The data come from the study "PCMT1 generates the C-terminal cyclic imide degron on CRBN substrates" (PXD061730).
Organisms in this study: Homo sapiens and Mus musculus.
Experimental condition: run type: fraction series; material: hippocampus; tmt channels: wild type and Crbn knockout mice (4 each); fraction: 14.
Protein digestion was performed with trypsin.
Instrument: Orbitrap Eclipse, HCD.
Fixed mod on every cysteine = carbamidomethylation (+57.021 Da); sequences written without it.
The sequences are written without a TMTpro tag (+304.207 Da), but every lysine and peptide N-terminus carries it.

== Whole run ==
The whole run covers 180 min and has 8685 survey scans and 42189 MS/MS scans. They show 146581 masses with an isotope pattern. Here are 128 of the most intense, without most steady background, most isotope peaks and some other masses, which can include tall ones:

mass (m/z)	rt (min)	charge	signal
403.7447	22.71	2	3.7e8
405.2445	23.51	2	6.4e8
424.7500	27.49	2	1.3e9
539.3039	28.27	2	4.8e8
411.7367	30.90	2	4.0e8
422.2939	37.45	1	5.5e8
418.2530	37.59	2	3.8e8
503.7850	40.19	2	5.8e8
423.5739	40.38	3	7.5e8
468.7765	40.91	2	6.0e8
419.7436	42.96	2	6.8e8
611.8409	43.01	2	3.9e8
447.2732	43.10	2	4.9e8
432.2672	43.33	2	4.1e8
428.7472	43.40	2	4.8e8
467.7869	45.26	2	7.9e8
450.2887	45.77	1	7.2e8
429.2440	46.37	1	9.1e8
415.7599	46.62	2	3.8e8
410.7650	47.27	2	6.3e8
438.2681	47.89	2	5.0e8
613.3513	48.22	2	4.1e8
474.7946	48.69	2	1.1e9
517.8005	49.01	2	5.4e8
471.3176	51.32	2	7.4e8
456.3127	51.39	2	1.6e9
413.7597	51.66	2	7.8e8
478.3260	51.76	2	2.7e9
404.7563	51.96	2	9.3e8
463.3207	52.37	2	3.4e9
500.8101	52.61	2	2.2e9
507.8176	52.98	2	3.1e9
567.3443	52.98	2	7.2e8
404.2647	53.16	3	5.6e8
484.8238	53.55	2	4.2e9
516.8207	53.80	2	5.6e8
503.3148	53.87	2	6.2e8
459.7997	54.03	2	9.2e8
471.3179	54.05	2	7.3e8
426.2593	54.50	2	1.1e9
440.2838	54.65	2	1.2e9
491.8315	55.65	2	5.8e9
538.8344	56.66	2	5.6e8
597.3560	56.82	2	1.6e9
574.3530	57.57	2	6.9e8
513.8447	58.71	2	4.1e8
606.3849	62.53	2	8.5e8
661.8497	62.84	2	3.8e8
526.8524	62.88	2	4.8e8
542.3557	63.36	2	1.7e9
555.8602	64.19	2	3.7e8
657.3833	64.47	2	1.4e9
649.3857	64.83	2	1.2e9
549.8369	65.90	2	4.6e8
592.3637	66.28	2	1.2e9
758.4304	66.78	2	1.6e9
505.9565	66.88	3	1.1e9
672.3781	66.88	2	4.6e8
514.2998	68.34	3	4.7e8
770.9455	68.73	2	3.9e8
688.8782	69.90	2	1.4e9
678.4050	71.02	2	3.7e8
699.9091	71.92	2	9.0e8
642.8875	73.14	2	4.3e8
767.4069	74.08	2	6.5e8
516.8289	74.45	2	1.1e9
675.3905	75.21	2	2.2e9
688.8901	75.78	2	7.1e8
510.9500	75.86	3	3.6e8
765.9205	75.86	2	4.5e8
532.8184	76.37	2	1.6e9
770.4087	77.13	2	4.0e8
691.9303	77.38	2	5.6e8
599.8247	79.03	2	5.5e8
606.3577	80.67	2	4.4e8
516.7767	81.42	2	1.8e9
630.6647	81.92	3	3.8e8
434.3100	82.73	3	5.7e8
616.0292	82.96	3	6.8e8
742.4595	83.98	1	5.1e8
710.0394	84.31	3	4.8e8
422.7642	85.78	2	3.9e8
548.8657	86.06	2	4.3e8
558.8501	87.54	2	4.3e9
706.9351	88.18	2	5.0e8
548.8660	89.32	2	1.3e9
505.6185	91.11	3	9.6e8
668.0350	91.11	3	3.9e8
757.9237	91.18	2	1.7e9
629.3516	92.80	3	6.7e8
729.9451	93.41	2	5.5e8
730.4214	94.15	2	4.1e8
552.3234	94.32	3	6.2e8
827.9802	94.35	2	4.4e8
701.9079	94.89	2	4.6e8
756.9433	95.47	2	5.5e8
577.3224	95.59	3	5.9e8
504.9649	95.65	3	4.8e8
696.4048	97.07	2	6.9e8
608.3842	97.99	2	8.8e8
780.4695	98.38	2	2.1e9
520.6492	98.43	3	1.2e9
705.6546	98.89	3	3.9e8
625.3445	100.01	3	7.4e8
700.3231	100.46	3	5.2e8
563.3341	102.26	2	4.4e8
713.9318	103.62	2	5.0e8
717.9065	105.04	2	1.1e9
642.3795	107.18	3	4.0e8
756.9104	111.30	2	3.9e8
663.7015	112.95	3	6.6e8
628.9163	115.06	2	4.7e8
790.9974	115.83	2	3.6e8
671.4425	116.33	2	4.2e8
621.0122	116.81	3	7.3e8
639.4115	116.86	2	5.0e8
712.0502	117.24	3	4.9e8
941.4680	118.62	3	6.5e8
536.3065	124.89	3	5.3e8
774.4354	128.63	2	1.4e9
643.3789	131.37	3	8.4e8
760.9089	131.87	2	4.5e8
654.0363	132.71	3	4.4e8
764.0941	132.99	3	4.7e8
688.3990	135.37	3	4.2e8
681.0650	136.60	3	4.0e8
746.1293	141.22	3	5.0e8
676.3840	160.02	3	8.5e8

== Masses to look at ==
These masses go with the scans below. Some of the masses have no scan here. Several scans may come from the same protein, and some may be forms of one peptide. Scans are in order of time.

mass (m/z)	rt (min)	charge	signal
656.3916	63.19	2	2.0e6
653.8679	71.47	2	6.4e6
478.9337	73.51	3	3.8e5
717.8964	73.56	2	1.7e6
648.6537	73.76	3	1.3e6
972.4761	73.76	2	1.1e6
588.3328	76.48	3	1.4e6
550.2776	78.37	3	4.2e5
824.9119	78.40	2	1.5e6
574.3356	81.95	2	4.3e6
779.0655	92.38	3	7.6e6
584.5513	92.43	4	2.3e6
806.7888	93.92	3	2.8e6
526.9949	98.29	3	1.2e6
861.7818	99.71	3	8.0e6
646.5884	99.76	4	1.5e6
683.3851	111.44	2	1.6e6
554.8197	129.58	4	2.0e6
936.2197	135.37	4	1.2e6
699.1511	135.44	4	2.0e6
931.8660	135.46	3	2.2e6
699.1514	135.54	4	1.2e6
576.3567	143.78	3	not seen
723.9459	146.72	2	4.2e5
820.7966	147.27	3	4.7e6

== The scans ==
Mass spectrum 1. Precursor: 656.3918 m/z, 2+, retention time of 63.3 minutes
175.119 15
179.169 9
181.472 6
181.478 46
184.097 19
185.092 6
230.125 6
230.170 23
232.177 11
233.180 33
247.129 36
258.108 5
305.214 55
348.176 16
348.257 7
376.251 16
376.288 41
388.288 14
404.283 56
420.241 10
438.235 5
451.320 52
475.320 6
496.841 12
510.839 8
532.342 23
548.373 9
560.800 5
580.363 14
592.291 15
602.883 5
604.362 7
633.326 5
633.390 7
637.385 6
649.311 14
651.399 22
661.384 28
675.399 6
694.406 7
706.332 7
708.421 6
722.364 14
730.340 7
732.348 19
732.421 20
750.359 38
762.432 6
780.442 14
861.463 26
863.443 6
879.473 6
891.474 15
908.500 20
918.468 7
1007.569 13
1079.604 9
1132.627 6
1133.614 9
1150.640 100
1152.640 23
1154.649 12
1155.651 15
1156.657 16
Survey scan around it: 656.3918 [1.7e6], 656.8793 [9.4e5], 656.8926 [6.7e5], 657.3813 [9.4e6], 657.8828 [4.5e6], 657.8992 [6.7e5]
Peptide: AVEAGEK, firm, 99%
Protein: Ryanodine receptor 3 (Ryr3, A2AGL3)
Matched peaks:
  305.214 cleaved tag
  348.257 a1
  376.251 b1
  451.320 y1
  475.320 b2
  580.363 y2
  604.362 b3
  637.385 y3
  675.399 b4
  708.421 y4
  732.421 b5
  861.463 b6

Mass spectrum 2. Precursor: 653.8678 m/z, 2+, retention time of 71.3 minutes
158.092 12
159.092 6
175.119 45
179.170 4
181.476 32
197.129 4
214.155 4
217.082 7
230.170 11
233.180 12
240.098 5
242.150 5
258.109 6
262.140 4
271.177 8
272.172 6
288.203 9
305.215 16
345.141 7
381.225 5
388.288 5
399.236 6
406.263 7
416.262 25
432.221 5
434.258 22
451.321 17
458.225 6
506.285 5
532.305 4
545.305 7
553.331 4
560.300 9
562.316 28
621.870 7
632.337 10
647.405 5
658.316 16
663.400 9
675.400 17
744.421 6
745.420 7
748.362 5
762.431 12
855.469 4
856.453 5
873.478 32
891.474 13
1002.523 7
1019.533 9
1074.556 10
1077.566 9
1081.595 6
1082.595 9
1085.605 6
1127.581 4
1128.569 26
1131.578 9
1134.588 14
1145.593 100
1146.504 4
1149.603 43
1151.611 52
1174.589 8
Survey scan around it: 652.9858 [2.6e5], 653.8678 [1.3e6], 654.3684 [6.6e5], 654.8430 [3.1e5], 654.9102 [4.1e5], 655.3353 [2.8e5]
Peptide: EQISEQLR, firm, 99%
Protein: Microtubule-actin cross-linking factor 1, isoforms 1/2/3/4 (Macf1, Q9QXZ0)
Matched peaks:
  158.092 y1-NH3
  175.119 y1
  271.177 y2-NH3
  288.203 y2
  305.215 cleaved tag
  345.141 int(SEQ)
  399.236 y3-NH3
  406.263 a1
  416.262 y3
  434.258 b1
  458.225 int(QISE)
  545.305 y4
  562.316 b2
  632.337 y5
  647.405 a3
  675.400 b3
  744.421 b4-H2O
  745.420 y6
  762.431 b4
  855.469 y7-H2O
  856.453 y7-NH3
  873.478 y7
  891.474 b5
  1019.533 b6

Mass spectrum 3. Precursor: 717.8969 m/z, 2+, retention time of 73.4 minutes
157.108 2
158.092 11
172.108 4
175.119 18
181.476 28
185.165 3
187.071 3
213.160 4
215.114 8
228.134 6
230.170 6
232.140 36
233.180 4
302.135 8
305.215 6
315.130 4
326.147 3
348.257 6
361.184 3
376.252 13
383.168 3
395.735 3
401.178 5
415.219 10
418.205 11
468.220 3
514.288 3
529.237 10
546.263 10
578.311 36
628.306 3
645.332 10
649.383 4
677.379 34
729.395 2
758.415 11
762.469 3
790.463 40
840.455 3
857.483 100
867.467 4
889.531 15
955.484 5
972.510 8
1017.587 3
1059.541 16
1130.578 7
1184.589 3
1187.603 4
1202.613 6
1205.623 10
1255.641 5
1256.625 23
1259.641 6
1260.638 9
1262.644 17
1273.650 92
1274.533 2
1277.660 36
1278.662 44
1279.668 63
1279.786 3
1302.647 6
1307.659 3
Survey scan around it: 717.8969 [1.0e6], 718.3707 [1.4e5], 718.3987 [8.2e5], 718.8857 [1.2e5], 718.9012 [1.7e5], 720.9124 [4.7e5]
Peptide: ASDVLVQGEGR, firm, 99%
Protein: Microtubule-associated serine/threonine-protein kinase 4 (Mast4, Q811L6)
Matched peaks:
  157.108 y1-H2O
  158.092 y1-NH3
  175.119 y1
  185.165 int(VL-CO)
  187.071 int(GE)
  213.160 int(VL)
  215.114 y2-NH3
  228.134 int(VQ)
  232.140 y2
  302.135 int(SDV)
  305.215 cleaved tag
  315.130 int(QGE)
  348.257 a1
  361.184 y3
  376.252 b1
  401.178 y4-NH3
  415.219 int(SDVL)
  418.205 y4
  529.237 y5-NH3
  546.263 y5
  578.311 b3
  628.306 y6-NH3
  645.332 y6
  649.383 a4
  677.379 b4
  758.415 y7
  762.469 a5
  790.463 b5
  840.455 y8-NH3
  857.483 y8
  889.531 b6
  955.484 y9-NH3
  972.510 y9
  1017.587 b7
  1059.541 y10

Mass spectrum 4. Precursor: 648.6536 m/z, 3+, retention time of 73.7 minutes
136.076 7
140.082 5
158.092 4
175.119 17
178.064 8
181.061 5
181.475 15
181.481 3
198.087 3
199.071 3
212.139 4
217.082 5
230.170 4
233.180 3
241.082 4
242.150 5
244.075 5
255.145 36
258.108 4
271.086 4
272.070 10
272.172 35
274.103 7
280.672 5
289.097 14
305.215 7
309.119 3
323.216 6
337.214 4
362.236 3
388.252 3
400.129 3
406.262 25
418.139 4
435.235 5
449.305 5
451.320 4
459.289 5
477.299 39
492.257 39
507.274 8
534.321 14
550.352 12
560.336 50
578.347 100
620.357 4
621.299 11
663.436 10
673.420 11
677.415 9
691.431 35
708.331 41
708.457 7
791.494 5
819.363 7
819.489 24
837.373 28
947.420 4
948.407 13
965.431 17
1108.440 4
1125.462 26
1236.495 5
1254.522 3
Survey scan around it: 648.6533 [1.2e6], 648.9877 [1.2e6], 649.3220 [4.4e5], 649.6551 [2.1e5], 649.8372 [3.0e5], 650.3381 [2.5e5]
Peptide: TATLQCQESEGYPR, firm, 99%
Protein: Junctional adhesion molecule C (Jam3, Q9D8B7)
Matched peaks:
  136.076 immonium Y
  158.092 y1-NH3
  175.119 y1
  199.071 int(ES-H2O)
  217.082 int(ES)
  242.150 int(LQ)
  255.145 y2-NH3
  258.108 int(QE)
  272.172 y2
  274.103 int(SEG)
  289.097 int(QC)
  305.215 cleaved tag
  400.129 int(CQE-H2O)
  406.262 b1
  418.139 int(CQE)
  435.235 y3
  449.305 a2
  459.289 b2-H2O
  477.299 b2
  492.257 y4
  550.352 a3
  560.336 b3-H2O
  578.347 b3
  621.299 y5
  663.436 a4
  673.420 b4-H2O
  691.431 b4
  708.331 y6
  791.494 a5
  819.363 y7-H2O
  819.489 b5
  837.373 y7
  947.420 y8-H2O
  948.407 y8-NH3
  965.431 y8
  1108.440 y9-NH3
  1125.462 y9
  1236.495 y10-NH3

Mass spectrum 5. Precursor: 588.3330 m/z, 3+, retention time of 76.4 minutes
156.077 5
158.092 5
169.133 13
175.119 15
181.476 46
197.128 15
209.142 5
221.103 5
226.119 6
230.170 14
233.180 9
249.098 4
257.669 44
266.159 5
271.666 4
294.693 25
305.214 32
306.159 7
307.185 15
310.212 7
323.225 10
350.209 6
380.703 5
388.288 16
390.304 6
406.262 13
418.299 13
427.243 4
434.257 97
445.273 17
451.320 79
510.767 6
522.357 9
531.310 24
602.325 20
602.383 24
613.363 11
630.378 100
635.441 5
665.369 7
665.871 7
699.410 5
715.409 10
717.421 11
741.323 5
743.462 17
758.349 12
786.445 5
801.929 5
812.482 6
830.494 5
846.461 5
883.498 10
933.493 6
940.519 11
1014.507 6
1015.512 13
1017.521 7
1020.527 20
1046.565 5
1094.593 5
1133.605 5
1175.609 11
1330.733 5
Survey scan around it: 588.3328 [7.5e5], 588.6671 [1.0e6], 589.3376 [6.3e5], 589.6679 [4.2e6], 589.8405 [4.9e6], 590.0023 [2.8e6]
Peptide: EPVISSEEHK, firm, 99%
Protein: Cilia- and flagella-associated protein 298 (Cfap298, Q8BL95)
Matched peaks:
  169.133 int(PV-CO)
  197.128 int(PV)
  294.693 y2²⁺
  305.214 cleaved tag
  310.212 int(PVI)
  350.209 y3-H2O²⁺
  406.262 a1
  434.257 b1
  451.320 y1
  510.767 y6²⁺
  531.310 b2
  602.383 a3
  630.378 b3
  665.369 y9²⁺
  665.871 y9²⁺ iso1
  699.410 y3-H2O
  717.421 y3
  743.462 b4
  812.482 b5-H2O
  830.494 b5
  846.461 y4
  933.493 y5
  1020.527 y6
  1046.565 b7
  1133.605 y7
  1175.609 b8

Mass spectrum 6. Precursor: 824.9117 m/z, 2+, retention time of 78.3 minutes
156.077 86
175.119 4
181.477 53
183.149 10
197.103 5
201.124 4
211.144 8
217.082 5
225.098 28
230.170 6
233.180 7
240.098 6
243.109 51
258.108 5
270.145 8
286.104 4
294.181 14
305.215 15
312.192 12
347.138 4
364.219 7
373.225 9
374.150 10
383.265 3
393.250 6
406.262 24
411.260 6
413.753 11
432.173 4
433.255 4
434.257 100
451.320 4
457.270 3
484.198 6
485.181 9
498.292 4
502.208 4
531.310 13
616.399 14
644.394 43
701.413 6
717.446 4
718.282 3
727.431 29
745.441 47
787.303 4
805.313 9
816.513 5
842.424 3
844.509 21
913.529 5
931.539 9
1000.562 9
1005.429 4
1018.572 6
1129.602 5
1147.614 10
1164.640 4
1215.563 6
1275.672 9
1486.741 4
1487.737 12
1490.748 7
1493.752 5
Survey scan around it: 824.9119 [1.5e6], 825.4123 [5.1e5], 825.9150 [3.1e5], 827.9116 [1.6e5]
Peptide: EPITVSSEQMSH, firm, 99%
Protein: Carbonic anhydrase 2 (Ca2, P00920)
Matched peaks:
  156.077 y1
  183.149 int(PI-CO)
  201.124 int(TV)
  211.144 int(PI)
  217.082 int(SE)
  225.098 y2-H2O
  240.098 int(EQ-H2O)
  243.109 y2
  258.108 int(EQ)
  294.181 int(PIT-H2O)
  305.215 cleaved tag
  312.192 int(PIT)
  347.138 int(QMS)
  374.150 y3
  406.262 a1
  411.260 int(PITV)
  432.173 int(SSEQ)
  434.257 b1
  484.198 y4-H2O
  485.181 y4-NH3
  498.292 int(PITVS)
  502.208 y4
  531.310 b2
  616.399 a3
  644.394 b3
  717.446 a4
  718.282 y6
  727.431 b4-H2O
  745.441 b4
  787.303 y7-H2O
  805.313 y7
  816.513 a5
  844.509 b5
  913.529 b6-H2O
  931.539 b6
  1000.562 b7-H2O
  1005.429 y9
  1018.572 b7
  1129.602 b8-H2O
  1147.614 b8
  1215.563 y11
  1275.672 b9
  1493.752 b11

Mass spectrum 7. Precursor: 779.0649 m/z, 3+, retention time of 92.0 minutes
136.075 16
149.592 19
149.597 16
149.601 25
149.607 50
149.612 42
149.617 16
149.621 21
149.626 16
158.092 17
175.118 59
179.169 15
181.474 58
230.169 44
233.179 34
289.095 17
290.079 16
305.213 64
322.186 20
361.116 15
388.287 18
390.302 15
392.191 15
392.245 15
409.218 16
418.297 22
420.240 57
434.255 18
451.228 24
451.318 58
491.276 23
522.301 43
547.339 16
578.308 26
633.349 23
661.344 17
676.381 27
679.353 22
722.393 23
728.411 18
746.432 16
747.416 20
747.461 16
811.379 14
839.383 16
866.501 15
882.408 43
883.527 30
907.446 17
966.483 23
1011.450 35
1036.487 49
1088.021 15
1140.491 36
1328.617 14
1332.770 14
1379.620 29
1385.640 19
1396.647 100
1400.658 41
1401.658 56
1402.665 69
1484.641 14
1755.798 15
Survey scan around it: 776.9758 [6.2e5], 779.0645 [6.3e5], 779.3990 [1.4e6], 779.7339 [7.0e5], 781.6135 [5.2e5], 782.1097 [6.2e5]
Peptide: DASTCQEQLDEFRK, firm, 99%
Protein: Microtubule-actin cross-linking factor 1, isoforms 1/2/3/4 (Macf1, Q9QXZ0)
Matched peaks:
  305.213 cleaved tag
  392.245 a1
  420.240 b1
  451.318 y1
  491.276 b2
  578.308 b3
  661.344 b4-H2O
  679.353 b4
  839.383 b5
  866.501 y4-NH3
  883.527 y4

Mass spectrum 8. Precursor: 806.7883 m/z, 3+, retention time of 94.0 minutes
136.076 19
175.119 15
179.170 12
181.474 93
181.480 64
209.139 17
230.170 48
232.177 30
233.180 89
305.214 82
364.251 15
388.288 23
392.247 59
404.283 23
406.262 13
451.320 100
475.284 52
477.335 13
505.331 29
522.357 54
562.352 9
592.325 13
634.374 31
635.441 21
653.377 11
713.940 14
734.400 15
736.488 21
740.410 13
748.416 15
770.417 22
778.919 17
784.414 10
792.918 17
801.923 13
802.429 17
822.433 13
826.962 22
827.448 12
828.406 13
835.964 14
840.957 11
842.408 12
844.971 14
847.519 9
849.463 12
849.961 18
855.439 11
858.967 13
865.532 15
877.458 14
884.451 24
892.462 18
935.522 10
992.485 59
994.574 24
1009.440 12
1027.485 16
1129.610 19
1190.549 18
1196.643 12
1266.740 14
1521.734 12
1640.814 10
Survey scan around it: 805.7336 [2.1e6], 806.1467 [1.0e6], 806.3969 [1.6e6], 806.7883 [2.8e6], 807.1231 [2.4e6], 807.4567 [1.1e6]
Peptide: SLENEDKEETLAK, firm, 99%
Protein: Microtubule-actin cross-linking factor 1, isoforms 1/2/3/4 (Macf1, Q9QXZ0)
Matched peaks:
  305.214 cleaved tag
  364.251 a1
  392.247 b1
  451.320 y1
  477.335 a2
  505.331 b2
  522.357 y2
  634.374 b3
  635.441 y3
  713.940 y7²⁺
  736.488 y4
  748.416 b4
  847.519 y5-H2O
  849.463 a5
  865.532 y5
  877.458 b5
  892.462 b10²⁺
  992.485 b6
  994.574 y6

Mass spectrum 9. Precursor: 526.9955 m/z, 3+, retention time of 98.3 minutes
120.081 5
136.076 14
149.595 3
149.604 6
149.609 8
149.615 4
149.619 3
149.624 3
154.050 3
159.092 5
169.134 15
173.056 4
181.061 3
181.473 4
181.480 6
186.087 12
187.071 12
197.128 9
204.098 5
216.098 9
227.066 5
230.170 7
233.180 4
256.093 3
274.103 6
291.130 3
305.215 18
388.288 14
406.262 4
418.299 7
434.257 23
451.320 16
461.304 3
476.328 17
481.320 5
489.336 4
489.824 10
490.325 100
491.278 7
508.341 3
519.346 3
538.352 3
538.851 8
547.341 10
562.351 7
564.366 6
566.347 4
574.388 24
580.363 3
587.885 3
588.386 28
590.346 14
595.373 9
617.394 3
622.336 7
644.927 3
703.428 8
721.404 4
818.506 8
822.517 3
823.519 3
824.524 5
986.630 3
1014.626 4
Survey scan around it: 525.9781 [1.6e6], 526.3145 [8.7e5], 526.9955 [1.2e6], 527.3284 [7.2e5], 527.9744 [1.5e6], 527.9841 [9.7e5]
Peptide: ELKPVLSQG, firm, 99%
Protein: AP-3 complex subunit beta-1 (Ap3b1, Q9Z1T1)
Matched peaks:
  186.087 y2-H2O
  187.071 y2-NH3
  204.098 y2
  274.103 y3-NH3
  291.130 y3
  305.215 cleaved tag
  406.262 a1
  434.257 b1
  481.320 b3-H2O²⁺
  490.325 b3²⁺
  519.346 a2
  538.851 b4²⁺
  547.341 b2
  588.386 b5²⁺
  644.927 b6²⁺
  1014.626 y7-H2O

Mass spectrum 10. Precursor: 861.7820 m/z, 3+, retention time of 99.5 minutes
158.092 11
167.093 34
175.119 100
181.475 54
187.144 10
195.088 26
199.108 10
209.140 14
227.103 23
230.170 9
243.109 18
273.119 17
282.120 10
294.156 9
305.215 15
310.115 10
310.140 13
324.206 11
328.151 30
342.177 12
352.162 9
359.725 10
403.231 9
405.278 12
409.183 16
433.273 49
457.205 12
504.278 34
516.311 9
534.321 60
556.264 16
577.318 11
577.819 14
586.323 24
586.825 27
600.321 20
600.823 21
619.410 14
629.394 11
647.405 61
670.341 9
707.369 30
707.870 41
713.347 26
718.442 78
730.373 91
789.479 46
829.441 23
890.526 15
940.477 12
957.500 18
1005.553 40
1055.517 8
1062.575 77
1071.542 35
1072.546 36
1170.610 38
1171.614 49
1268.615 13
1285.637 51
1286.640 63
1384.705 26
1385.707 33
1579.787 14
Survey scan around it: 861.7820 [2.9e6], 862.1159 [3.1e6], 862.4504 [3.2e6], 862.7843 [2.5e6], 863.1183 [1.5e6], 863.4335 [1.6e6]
Peptide: QTLAATDGHVDVNQVPETLDR, firm, 99%
Protein: Microtubule-actin cross-linking factor 1, isoforms 1/2/3/4 (Macf1, Q9QXZ0)
Matched peaks:
  158.092 y1-NH3
  167.093 int(GH-CO)
  175.119 y1
  195.088 int(GH)
  199.108 int(PE-CO)
  227.103 int(PE)
  243.109 int(NQ)
  273.119 y2-NH3
  294.156 int(GHV)
  305.215 cleaved tag
  310.115 int(DGH)
  310.140 int(PET-H2O)
  328.151 int(PET)
  342.177 int(VNQ)
  352.162 int(HVD)
  403.231 y3
  405.278 a1
  409.183 int(DGHV)
  433.273 b1
  457.205 int(DVNQ)
  504.278 y4
  516.311 b2-H2O
  534.321 b2
  556.264 int(PETLD)
  600.321 b9²⁺
  600.823 b9²⁺ iso1
  619.410 a3
  629.394 b3-H2O
  647.405 b3
  707.369 b11²⁺
  707.870 b11²⁺ iso1
  713.347 y6-NH3
  718.442 b4
  730.373 y6
  789.479 b5
  829.441 y7
  890.526 b6
  940.477 y8-NH3
  957.500 y8
  1005.553 b7
  1062.575 b8
  1071.542 y9
  1072.546 y9 iso1
  1170.610 y10
  1171.614 y10 iso1
  1268.615 y11-NH3
  1285.637 y11
  1286.640 y11 iso1
  1384.705 y12
  1385.707 y12 iso1

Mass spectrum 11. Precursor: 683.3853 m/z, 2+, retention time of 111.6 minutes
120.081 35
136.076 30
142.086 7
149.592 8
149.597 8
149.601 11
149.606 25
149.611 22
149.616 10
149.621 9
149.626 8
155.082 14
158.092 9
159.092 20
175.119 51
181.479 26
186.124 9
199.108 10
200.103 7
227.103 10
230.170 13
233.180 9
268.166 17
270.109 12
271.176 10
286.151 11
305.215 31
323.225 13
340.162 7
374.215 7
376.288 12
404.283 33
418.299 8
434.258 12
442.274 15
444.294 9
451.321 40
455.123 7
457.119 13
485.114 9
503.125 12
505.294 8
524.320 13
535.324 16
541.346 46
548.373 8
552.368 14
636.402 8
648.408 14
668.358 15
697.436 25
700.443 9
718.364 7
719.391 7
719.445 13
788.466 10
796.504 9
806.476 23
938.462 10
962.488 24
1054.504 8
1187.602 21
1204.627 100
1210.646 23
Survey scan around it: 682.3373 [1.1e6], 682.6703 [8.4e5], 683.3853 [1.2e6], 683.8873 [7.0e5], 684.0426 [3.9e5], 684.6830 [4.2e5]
Peptide: VMLASWAQR, firm, 99%
Protein: Ribosyldihydronicotinamide dehydrogenase [quinone] (Nqo2, Q9JI75)
Matched peaks:
  158.092 y1-NH3
  159.092 immonium W
  175.119 y1
  286.151 y2-NH3
  305.215 cleaved tag
  374.215 y3
  376.288 a1
  404.283 b1
  535.324 b2
  648.408 b3
  718.364 y6
  719.445 b4
  788.466 b5-H2O
  806.476 b5
  962.488 y8

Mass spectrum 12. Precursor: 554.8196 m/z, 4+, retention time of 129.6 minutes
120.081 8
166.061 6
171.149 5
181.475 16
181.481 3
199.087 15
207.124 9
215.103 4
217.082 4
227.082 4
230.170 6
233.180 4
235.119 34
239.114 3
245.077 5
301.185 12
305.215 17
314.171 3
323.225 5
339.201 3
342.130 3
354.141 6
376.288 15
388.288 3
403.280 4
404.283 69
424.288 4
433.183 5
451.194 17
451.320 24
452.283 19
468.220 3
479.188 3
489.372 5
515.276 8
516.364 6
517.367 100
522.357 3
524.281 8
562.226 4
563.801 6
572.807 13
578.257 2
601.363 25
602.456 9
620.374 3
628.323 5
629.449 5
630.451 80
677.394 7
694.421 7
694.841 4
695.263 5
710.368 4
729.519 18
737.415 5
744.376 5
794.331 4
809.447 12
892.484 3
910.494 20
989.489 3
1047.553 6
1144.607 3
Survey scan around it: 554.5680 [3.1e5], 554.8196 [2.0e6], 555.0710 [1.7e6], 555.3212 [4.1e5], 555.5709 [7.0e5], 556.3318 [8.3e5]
Peptide: VLLVVDEPHADW(ox)AK, fair, 70% or something unlisted, speculative, 30%
Protein: Synapsin-2 (SYN2, Q92777, Homo sapiens), if the peptide is right
Matched peaks:
  207.124 int(PH-CO)
  215.103 int(VD)
  217.082 int(DE-CO)
  235.119 int(PH)
  245.077 int(DE)
  305.215 cleaved tag
  314.171 int(VVD)
  342.130 int(DEP)
  376.288 a1
  404.283 b1
  451.320 y1
  479.188 int(DEPH)
  489.372 a2
  515.276 y6-H2O²⁺
  517.367 b2
  522.357 y2
  524.281 y6²⁺
  563.801 y7-H2O²⁺
  572.807 y7²⁺
  602.456 a3
  628.323 y8-H2O²⁺
  630.451 b3
  694.841 y9²⁺
  729.519 b4
  744.376 y10²⁺
  892.484 y5-H2O
  910.494 y5
  1047.553 y6
  1144.607 y7

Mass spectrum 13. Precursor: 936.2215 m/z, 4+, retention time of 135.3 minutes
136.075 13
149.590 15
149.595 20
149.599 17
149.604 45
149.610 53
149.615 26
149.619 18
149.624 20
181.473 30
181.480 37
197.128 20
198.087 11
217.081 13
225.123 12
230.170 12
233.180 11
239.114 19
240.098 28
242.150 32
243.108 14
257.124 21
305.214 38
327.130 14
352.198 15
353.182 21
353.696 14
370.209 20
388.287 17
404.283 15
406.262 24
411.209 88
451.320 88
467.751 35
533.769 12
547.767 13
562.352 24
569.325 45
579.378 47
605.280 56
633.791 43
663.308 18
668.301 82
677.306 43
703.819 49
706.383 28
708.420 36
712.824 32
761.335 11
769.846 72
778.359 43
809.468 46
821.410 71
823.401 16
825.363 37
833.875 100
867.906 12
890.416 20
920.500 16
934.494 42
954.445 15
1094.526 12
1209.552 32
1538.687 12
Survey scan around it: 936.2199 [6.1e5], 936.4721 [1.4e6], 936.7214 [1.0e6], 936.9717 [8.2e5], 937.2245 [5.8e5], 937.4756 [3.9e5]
Peptide: TYHDLCDGSANQLQQLQSELAQQTEQK, firm, 99%
Protein: Microtubule-actin cross-linking factor 1, isoforms 1/2/3/4 (Macf1, Q9QXZ0)
Matched peaks:
  136.075 immonium Y
  217.081 int(SE)
  242.150 int(QL)
  243.108 int(NQ)
  257.124 int(QQ)
  305.214 cleaved tag
  353.696 b3²⁺
  370.209 int(QLQ)
  406.262 b1
  411.209 b4²⁺
  451.320 y1
  467.751 b5²⁺
  547.767 b6²⁺
  562.352 y2-NH3
  569.325 b2
  579.378 y2
  605.280 b7²⁺
  633.791 b8²⁺
  668.301 b9-H2O²⁺
  677.306 b9²⁺
  703.819 b10-H2O²⁺
  706.383 b3
  708.420 y3
  712.824 b10²⁺
  761.335 b11-NH3²⁺
  769.846 b11²⁺
  809.468 y4
  821.410 b4
  825.363 b12-NH3²⁺
  833.875 b12²⁺
  890.416 b13²⁺
  920.500 y5-NH3
  934.494 b5
  954.445 b14²⁺
  1094.526 b6
  1209.552 b7
  1538.687 b11

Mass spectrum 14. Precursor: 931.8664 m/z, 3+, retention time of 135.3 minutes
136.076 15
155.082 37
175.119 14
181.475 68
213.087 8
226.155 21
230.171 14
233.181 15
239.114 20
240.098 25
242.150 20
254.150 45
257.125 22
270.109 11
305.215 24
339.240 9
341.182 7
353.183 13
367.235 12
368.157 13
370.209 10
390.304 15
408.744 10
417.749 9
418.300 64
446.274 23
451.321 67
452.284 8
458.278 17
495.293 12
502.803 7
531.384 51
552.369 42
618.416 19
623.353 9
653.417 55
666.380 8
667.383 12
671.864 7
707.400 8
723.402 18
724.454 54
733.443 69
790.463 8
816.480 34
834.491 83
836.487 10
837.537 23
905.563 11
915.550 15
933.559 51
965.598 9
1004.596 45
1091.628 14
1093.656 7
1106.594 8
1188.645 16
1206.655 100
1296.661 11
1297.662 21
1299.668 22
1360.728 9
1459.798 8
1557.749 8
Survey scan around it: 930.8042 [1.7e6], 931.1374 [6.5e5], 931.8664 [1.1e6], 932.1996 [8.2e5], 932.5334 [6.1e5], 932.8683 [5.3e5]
Peptide: LLSDTVASDPGVLQQQLATTK, firm, 99%
Protein: Microtubule-actin cross-linking factor 1, isoforms 1/2/3/4 (Macf1, Q9QXZ0)
Matched peaks:
  155.082 int(PG)
  213.087 int(DP)
  242.150 int(LQ)
  254.150 int(PGV)
  257.125 int(QQ)
  270.109 int(DPG)
  305.215 cleaved tag
  367.235 int(PGVL)
  370.209 int(LQQ)
  390.304 a1
  418.300 b1
  451.321 y1
  495.293 int(PGVLQ)
  531.384 b2
  552.369 y2
  618.416 b3
  623.353 int(PGVLQQ)
  653.417 y3
  724.454 y4
  733.443 b4
  816.480 b5-H2O
  834.491 b5
  837.537 y5
  905.563 a6
  915.550 b6-H2O
  933.559 b6
  965.598 y6
  1004.596 b7
  1091.628 b8
  1093.656 y7
  1188.645 y20²⁺
  1206.655 b9
  1360.728 b11
  1459.798 b12

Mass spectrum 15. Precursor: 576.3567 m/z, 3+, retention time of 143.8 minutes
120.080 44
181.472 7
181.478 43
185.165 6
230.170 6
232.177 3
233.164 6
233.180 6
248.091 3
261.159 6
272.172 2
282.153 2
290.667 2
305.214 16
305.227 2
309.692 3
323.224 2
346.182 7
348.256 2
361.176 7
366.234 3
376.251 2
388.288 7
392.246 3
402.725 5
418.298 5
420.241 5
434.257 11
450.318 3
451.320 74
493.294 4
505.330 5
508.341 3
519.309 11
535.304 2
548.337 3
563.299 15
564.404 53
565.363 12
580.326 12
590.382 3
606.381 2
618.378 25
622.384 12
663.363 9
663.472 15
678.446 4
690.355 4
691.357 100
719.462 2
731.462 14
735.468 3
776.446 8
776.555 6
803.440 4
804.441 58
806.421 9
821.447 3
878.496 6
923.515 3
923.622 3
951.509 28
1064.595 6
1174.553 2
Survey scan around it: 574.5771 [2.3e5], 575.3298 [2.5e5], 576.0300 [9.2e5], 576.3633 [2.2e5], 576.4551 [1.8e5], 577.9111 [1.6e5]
Peptide: EEQIFLVLK, firm, 99%
Protein: Serine/threonine-protein kinase BRSK1 (Brsk1, Q5RJI5)
Matched peaks:
  120.080 immonium F
  233.164 int(IF-CO)
  261.159 int(IF)
  305.214 cleaved tag
  434.257 b1
  451.320 y1
  535.304 a2
  563.299 b2
  564.404 y2
  663.363 a3
  663.472 y3
  691.357 b3
  776.446 a4
  776.555 y4
  804.441 b4
  923.515 a5
  923.622 y5
  951.509 b5
  1064.595 b6

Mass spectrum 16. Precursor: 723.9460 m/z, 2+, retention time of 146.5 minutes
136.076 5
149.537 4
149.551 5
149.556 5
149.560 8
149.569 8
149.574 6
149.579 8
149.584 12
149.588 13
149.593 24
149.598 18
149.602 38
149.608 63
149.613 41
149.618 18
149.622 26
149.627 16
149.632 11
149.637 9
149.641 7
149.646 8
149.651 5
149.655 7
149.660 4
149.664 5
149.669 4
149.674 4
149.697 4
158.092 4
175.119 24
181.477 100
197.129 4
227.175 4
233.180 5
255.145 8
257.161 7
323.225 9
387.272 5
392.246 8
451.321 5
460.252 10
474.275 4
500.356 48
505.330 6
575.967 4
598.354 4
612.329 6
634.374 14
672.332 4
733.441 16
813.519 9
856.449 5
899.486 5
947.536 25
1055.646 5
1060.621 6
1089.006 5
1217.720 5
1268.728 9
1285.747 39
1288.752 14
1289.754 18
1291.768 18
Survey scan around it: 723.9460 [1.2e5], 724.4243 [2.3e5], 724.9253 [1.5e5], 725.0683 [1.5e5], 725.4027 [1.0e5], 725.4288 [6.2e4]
Peptide: SLEVVDLLVR, firm, 99%
Protein: Microtubule-actin cross-linking factor 1, isoforms 1/2/3/4 (Macf1, Q9QXZ0)
Matched peaks:
  158.092 y1-NH3
  175.119 y1
  257.161 y2-NH3
  387.272 y3
  392.246 b1
  500.356 y4
  505.330 b2
  598.354 y5-NH3
  634.374 b3
  733.441 b4
  813.519 y7
  947.536 b6
  1055.646 y9
  1060.621 b7

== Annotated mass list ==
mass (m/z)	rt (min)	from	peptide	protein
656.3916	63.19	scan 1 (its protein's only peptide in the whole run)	AVEAGEK	Ryr3 (rests on one peptide)
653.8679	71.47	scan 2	EQISEQLR	Macf1
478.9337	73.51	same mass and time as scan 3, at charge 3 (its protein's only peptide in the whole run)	ASDVLVQGEGR	Mast4 (rests on one peptide)
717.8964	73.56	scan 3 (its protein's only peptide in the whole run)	ASDVLVQGEGR	Mast4 (rests on one peptide)
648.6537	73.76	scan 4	TATLQCQESEGYPR	Jam3
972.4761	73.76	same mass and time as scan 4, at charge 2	TATLQCQESEGYPR	Jam3
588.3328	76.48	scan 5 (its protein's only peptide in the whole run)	EPVISSEEHK	Cfap298 (rests on one peptide)
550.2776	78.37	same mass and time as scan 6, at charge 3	EPITVSSEQMSH	Ca2
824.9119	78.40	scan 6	EPITVSSEQMSH	Ca2
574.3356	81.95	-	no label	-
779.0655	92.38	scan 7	DASTCQEQLDEFRK	Macf1
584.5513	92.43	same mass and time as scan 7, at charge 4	DASTCQEQLDEFRK	Macf1
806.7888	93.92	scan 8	SLENEDKEETLAK	Macf1
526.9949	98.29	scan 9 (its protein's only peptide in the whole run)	ELKPVLSQG	Ap3b1 (rests on one peptide)
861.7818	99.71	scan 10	QTLAATDGHVDVNQVPETLDR	Macf1
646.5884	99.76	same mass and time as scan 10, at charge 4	QTLAATDGHVDVNQVPETLDR	Macf1
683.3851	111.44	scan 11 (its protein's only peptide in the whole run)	VMLASWAQR	Nqo2 (rests on one peptide)
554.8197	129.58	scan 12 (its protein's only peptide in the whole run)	VLLVVDEPHADW(ox)AK (uncertain)	SYN2, if the peptide is right (rests on one peptide)
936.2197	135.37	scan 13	TYHDLCDGSANQLQQLQSELAQQTEQK	Macf1
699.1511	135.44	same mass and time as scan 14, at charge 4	LLSDTVASDPGVLQQQLATTK	Macf1
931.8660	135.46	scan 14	LLSDTVASDPGVLQQQLATTK	Macf1
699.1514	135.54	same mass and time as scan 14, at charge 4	LLSDTVASDPGVLQQQLATTK	Macf1
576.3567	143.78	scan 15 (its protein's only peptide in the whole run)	EEQIFLVLK	Brsk1 (rests on one peptide)
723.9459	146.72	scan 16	SLEVVDLLVR	Macf1
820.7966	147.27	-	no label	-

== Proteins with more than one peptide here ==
- Scans 2, 7, 8, 10, 13, 14 and 16: 7 peptides of Microtubule-actin cross-linking factor 1, isoforms 1/2/3/4 (Macf1, Q9QXZ0). These scans cover residues 1035-1047, 1505-1512, 1517-1543, 3205-3214, 3749-3769, 3987-4007 and 4283-4296 of its 7354 residues.